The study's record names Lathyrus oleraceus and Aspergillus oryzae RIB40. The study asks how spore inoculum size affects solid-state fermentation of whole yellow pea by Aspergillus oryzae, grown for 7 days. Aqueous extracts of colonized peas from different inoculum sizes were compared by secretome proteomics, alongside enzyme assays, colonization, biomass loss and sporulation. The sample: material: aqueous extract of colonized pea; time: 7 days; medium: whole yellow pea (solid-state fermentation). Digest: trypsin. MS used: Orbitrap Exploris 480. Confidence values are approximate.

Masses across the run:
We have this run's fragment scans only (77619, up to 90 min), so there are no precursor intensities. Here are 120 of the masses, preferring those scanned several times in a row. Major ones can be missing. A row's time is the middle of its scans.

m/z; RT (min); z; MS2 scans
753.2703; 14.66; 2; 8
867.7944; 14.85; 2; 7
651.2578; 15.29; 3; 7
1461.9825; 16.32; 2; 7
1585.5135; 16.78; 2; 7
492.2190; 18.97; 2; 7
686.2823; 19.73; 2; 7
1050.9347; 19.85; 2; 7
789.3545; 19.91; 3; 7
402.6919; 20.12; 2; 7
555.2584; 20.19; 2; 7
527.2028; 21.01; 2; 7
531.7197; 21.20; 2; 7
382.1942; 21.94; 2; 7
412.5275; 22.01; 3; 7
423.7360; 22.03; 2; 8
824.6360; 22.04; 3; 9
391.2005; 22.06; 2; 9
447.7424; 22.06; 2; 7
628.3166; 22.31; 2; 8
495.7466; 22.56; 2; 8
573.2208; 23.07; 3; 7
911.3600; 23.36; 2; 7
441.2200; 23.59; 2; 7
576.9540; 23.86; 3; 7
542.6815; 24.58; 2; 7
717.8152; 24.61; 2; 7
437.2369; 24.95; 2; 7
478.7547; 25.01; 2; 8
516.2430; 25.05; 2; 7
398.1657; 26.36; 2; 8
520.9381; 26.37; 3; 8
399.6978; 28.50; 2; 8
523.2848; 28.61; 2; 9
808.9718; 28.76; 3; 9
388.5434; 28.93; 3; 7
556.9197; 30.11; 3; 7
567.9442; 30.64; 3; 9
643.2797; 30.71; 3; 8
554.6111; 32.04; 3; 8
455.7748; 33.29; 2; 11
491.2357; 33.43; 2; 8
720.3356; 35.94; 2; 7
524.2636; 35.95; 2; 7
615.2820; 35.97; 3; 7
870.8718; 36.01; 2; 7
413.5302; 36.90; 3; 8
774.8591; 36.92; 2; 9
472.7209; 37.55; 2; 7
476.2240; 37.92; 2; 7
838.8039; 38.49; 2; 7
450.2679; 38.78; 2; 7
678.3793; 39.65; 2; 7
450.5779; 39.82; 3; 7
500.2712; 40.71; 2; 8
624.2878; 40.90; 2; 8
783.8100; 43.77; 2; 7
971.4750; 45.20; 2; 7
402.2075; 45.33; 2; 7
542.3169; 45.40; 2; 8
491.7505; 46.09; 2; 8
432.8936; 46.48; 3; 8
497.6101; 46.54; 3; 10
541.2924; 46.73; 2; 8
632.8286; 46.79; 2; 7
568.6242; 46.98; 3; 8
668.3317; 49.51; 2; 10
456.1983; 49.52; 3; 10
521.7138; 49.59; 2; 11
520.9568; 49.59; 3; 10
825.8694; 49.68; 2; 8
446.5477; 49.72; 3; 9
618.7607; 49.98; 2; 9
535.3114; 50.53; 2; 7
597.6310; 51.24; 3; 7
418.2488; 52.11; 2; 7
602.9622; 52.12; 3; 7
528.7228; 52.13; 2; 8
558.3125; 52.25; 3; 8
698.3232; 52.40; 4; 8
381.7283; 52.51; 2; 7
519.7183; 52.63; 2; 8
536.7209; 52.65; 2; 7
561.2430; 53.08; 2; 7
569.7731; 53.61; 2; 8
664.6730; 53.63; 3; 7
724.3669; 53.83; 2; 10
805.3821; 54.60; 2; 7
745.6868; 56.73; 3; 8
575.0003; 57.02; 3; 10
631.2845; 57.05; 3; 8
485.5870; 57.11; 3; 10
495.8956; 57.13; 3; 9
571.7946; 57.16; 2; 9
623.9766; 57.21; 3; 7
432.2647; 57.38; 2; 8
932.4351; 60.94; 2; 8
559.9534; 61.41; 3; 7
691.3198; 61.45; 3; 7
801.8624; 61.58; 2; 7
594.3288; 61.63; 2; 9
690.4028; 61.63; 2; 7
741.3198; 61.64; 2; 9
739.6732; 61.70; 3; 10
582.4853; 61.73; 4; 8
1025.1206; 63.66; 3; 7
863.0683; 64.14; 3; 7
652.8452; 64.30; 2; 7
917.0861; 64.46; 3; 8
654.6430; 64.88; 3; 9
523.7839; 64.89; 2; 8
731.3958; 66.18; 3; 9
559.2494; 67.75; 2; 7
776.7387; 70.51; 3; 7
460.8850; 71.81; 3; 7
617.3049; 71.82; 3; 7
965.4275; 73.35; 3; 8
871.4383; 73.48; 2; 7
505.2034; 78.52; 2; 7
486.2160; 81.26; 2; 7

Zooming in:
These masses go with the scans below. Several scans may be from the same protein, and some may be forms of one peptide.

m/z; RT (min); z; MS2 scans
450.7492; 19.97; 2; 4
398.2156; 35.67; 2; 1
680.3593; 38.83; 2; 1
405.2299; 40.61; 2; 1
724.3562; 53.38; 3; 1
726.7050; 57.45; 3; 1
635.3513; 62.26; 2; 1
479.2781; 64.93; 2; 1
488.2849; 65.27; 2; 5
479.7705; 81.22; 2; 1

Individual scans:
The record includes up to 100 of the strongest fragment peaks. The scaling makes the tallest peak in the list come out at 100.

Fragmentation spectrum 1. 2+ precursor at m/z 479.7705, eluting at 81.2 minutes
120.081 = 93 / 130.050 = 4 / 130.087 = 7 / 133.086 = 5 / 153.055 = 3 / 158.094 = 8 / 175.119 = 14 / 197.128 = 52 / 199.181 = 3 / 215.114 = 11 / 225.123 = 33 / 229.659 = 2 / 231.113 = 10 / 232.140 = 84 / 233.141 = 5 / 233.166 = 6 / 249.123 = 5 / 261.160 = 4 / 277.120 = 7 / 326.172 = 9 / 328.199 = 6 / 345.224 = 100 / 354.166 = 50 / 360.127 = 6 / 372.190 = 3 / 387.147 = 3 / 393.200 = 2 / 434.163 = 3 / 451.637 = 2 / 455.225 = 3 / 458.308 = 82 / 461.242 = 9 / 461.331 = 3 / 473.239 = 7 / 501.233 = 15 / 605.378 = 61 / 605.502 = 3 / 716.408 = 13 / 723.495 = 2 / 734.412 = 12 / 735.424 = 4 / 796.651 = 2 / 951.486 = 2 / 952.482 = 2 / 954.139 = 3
Shortlist: {"[-17.0265]-QLEFLLGR": "99%"}
Source protein: Carboxypeptidase (AO090020000351, Q2U4G6)
Peaks accounted for: 120.081 (immonium F), 158.094 (y1-NH3), 175.119 (y1), 197.128 (a2), 215.114 (y2-NH3), 225.123 (b2), 229.659 (y4²⁺), 232.140 (y2), 233.166 (int. FL-CO), 249.123 (int. EF-CO), 261.160 (int. FL), 277.120 (int. EF), 326.172 (a3), 328.199 (y3-NH3), 345.224 (y3), 354.166 (b3), 458.308 (y4), 473.239 (a4), 501.233 (b4), 605.378 (y5), 716.408 (y6-H2O)

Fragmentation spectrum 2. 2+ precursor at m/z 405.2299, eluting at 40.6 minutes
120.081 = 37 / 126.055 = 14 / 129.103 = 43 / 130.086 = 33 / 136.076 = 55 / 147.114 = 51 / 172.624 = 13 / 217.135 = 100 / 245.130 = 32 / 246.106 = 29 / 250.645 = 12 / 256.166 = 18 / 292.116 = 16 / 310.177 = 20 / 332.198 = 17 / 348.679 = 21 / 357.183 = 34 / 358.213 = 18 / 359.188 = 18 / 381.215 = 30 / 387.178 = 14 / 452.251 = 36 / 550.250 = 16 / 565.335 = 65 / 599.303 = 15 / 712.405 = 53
Shortlist: {"PFIAAYK": "99%"}
Source protein: DNA, SC005 (AO090005001526, Q2UPS7)
Peaks accounted for: 120.081 (immonium F), 129.103 (y1-H2O), 130.086 (y1-NH3), 136.076 (immonium Y), 147.114 (y1), 217.135 (a2), 245.130 (b2), 256.166 (int. IAA), 310.177 (y2), 332.198 (int. FIA), 358.213 (b3), 381.215 (y3), 452.251 (y4), 565.335 (y5), 712.405 (y6)

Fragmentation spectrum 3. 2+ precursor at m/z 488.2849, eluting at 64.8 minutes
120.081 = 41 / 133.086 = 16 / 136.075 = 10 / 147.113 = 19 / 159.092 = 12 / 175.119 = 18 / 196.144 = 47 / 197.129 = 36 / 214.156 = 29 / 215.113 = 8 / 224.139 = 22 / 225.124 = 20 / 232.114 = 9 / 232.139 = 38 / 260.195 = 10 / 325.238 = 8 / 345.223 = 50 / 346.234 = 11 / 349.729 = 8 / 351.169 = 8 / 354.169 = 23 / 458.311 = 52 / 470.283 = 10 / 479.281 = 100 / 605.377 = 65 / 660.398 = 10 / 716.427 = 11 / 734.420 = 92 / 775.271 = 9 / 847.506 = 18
Compared with scan 1, this peptide measures about 17.03 Da heavier. The peaks in common include that scan's y1, y2, y3, y4 and y5.
Shortlist: {"QLEFLLGR": "99%"}
Source protein: Carboxypeptidase (AO090020000351, Q2U4G6)
Peaks accounted for: 120.081 (immonium F), 175.119 (y1), 214.156 (a2), 215.113 (y2-NH3), 224.139 (b2-H2O), 225.124 (b2-NH3), 232.139 (y2), 345.223 (y3), 354.169 (b3-NH3), 458.311 (y4), 479.281 (precursor-H2O²⁺), 605.377 (y5), 734.420 (y6), 847.506 (y7)

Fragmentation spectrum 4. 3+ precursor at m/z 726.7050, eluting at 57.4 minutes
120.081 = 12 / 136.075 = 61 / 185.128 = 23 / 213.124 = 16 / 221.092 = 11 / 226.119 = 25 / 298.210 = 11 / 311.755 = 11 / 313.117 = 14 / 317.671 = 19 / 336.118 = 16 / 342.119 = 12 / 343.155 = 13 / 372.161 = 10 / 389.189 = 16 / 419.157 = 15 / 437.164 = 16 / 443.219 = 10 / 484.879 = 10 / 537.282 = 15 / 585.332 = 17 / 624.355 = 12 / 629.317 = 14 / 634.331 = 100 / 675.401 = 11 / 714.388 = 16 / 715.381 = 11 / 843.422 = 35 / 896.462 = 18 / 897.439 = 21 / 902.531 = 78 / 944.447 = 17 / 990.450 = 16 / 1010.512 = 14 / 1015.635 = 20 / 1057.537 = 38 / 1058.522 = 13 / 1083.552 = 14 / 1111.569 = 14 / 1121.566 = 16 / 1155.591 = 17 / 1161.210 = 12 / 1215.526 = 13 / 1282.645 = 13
Shortlist: {"SSVYLAGHEIPQYVPGAAYR": "80%"}
Source protein: Carboxypeptidase (AO090020000351, Q2U4G6), if the peptide is right
Peaks accounted for: 136.075 (immonium Y), 226.119 (int. PGA), 317.671 (y6²⁺), 537.282 (y5), 634.331 (y6), 896.462 (y8), 944.447 (b9), 1057.537 (b10), 1121.566 (y10), 1282.645 (b12)

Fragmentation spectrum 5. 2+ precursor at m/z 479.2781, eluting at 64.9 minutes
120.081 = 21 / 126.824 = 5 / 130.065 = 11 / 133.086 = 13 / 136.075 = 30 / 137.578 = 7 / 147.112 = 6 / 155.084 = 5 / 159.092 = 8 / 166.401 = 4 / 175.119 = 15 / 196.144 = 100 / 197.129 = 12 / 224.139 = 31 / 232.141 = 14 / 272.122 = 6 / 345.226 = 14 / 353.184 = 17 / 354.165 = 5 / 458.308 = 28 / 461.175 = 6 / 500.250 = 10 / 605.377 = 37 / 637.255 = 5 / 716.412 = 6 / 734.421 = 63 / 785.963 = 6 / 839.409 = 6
Shortlist: no confident match

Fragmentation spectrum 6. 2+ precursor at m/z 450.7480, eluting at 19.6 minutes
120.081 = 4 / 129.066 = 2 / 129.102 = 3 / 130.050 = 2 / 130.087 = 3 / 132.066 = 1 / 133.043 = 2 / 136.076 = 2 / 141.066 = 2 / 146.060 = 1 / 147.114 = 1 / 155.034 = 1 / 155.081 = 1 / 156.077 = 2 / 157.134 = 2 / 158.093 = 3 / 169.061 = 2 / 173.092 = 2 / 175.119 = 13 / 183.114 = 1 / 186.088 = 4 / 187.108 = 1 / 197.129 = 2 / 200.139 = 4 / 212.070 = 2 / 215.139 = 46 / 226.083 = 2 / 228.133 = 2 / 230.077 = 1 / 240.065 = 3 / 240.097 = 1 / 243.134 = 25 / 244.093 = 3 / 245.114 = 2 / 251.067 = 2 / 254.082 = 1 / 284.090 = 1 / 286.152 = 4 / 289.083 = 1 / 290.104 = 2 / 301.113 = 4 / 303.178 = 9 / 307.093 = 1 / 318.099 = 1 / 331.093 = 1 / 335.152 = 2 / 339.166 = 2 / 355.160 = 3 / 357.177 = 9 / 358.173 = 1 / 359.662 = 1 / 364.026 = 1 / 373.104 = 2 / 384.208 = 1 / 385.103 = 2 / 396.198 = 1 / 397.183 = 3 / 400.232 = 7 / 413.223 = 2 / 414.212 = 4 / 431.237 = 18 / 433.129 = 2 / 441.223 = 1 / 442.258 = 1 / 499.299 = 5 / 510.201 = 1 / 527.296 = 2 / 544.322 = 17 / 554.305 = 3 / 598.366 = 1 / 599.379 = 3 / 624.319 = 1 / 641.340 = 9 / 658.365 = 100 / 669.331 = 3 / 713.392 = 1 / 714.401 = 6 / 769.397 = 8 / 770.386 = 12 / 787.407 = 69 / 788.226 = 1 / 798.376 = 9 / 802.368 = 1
Shortlist: {"IENLQQR": "99%"}
Source protein: Carboxypeptidase (AO090020000351, Q2U4G6)
Peaks accounted for: 158.093 (y1-NH3), 175.119 (y1), 200.139 (int. NL-CO), 215.139 (a2), 226.083 (int. EN-H2O), 228.133 (int. NL), 243.134 (b2), 244.093 (int. EN), 286.152 (y2-NH3), 303.178 (y2), 339.166 (b3-H2O), 357.177 (b3), 413.223 (y3-H2O), 414.212 (y3-NH3), 431.237 (y3), 527.296 (y4-NH3), 544.322 (y4), 641.340 (y5-NH3), 658.365 (y5), 769.397 (y6-H2O), 770.386 (y6-NH3), 787.407 (y6)
Further peaks fit a co-eluting peptide: ANDVVPQR (2+), giving 186.088 (b2), 301.113 (b3), 400.232 (y3), 499.299 (y4), 598.366 (y5), 713.392 (y6)

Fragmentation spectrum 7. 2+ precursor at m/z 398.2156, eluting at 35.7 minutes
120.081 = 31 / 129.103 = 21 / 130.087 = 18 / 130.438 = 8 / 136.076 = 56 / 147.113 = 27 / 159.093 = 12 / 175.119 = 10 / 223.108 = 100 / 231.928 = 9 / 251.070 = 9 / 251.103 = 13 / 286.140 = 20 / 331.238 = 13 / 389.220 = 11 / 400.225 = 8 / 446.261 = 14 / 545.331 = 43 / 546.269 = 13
Shortlist: {"SYVDALK": "95%"}
Source protein: DNA, SC005 (AO090005001526, Q2UPS7)
Peaks accounted for: 129.103 (y1-H2O), 130.087 (y1-NH3), 136.076 (immonium Y), 147.113 (y1), 223.108 (a2), 251.103 (b2), 286.140 (int. VDA), 331.238 (y3), 446.261 (y4), 545.331 (y5)

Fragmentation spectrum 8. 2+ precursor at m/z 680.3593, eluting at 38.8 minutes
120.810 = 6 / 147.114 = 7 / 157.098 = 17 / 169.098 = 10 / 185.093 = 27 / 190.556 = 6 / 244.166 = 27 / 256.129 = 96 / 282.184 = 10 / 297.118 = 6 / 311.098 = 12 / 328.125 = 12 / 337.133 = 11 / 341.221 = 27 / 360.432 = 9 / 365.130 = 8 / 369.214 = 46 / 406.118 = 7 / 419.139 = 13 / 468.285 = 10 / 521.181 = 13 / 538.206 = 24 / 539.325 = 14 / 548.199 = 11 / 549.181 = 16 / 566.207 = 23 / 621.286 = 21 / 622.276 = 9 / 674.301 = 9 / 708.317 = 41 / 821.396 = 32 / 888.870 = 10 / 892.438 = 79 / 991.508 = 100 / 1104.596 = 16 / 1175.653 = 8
Shortlist: {"SPAIVAISSGENSK": "99%"}
Source protein: DNA, SC005 (AO090005001526, Q2UPS7)
Peaks accounted for: 147.114 (y1), 157.098 (a2), 169.098 (int. PA), 185.093 (b2), 256.129 (b3), 282.184 (int. PAI), 341.221 (a4), 369.214 (b4), 468.285 (b5), 539.325 (b6), 621.286 (y6), 708.317 (y7), 821.396 (y8), 892.438 (y9), 991.508 (y10), 1104.596 (y11)

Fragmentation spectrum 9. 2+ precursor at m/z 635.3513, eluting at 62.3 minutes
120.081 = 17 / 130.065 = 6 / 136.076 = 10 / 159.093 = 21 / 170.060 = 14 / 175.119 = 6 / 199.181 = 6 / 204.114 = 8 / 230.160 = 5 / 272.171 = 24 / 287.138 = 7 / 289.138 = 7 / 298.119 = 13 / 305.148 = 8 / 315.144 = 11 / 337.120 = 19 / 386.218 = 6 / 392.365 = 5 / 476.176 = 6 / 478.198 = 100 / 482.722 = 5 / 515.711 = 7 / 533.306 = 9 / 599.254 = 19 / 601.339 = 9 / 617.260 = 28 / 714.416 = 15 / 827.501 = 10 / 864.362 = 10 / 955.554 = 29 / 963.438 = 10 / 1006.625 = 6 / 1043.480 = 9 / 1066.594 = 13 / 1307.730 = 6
Shortlist: {"WQQILSLEPR": "99%"}
Source protein: DNA, SC005 (AO090005001526, Q2UPS7)
Peaks accounted for: 159.093 (immonium W), 175.119 (y1), 272.171 (y2), 298.119 (b2-NH3), 315.144 (b2), 533.306 (y9-H2O²⁺), 601.339 (y5), 714.416 (y6), 827.501 (y7), 955.554 (y8), 1066.594 (y9-NH3)

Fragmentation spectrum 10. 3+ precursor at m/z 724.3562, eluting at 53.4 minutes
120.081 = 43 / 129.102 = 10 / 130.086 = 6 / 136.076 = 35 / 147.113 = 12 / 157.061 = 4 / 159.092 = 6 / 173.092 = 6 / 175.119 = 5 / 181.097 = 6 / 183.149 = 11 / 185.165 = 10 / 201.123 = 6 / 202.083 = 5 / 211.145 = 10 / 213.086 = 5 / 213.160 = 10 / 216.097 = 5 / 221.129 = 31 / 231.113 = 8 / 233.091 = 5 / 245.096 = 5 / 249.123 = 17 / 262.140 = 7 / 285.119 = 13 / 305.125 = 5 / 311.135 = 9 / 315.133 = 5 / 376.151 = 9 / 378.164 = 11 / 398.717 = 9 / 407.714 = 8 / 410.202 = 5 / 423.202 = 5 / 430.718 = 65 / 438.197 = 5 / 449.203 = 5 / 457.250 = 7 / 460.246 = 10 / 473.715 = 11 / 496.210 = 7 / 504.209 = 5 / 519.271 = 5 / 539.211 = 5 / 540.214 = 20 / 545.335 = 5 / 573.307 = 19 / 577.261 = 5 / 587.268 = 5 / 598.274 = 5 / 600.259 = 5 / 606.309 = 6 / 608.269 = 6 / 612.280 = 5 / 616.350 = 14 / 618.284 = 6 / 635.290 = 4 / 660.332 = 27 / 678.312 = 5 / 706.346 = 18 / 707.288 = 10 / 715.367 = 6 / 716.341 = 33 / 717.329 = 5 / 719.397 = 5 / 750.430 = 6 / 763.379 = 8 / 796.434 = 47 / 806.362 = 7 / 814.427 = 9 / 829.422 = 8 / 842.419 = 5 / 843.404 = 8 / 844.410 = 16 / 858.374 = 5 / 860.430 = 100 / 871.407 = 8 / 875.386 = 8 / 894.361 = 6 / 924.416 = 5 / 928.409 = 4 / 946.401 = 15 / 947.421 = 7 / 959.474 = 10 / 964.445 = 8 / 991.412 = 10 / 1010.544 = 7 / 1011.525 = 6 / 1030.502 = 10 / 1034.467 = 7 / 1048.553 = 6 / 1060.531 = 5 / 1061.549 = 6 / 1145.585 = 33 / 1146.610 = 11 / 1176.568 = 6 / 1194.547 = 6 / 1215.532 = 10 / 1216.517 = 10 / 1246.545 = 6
Shortlist: {"TFEAQTGASAFTVPM[+15.9949]GVGQQK": "99%"}
Source protein: DNA, SC005 (AO090005001526, Q2UPS7)
Peaks accounted for: 120.081 (immonium F), 129.102 (y1-H2O), 130.086 (y1-NH3), 147.113 (y1), 221.129 (a2), 231.113 (b2-H2O), 249.123 (b2), 378.164 (b3), 398.717 (y8-CH4SO²⁺), 430.718 (y8²⁺), 449.203 (b4), 460.246 (y4), 577.261 (b5), 616.350 (y6), 678.312 (b6), 717.329 (b7-H2O), 763.379 (y7), 796.434 (y8-CH4SO), 806.362 (b8), 843.404 (y8-NH3), 860.430 (y8), 875.386 (b9-H2O), 947.421 (b10-NH3), 964.445 (b10), 1060.531 (y10), 1194.547 (b12-H2O)
Further peaks fit a co-eluting peptide: AGSSPTDIISGISDK (2+), giving 216.097 (b3), 262.140 (y2), 606.309 (y6), 719.397 (y7), 1048.553 (y10)

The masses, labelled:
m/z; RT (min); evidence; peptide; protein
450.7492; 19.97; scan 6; IENLQQR; Carboxypeptidase (Q2U4G6)
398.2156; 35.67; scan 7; SYVDALK; DNA, SC005 (Q2UPS7)
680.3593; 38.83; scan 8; SPAIVAISSGENSK; DNA, SC005 (Q2UPS7)
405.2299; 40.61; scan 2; PFIAAYK; DNA, SC005 (Q2UPS7)
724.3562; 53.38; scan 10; TFEAQTGASAFTVPM[+15.9949]GVGQQK; DNA, SC005 (Q2UPS7)
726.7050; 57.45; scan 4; SSVYLAGHEIPQYVPGAAYR (uncertain); Carboxypeptidase (Q2U4G6), if the peptide is right
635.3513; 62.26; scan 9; WQQILSLEPR; DNA, SC005 (Q2UPS7)
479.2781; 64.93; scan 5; not assigned; -
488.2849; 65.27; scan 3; QLEFLLGR; Carboxypeptidase (Q2U4G6)
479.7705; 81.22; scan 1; [-17.0265]-QLEFLLGR; Carboxypeptidase (Q2U4G6)

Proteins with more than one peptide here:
- Scans 1, 3 and 6: 2 peptides of Carboxypeptidase (AO090020000351, Q2U4G6). These scans cover residues 502-516 of its 521 residues. Scan 4 may belong here too.
- Scans 2, 7, 8, 9 and 10: 5 peptides of DNA, SC005 (AO090005001526, Q2UPS7). These scans cover residues 216-222, 260-269, 315-321 and 390-424 of its 500 residues.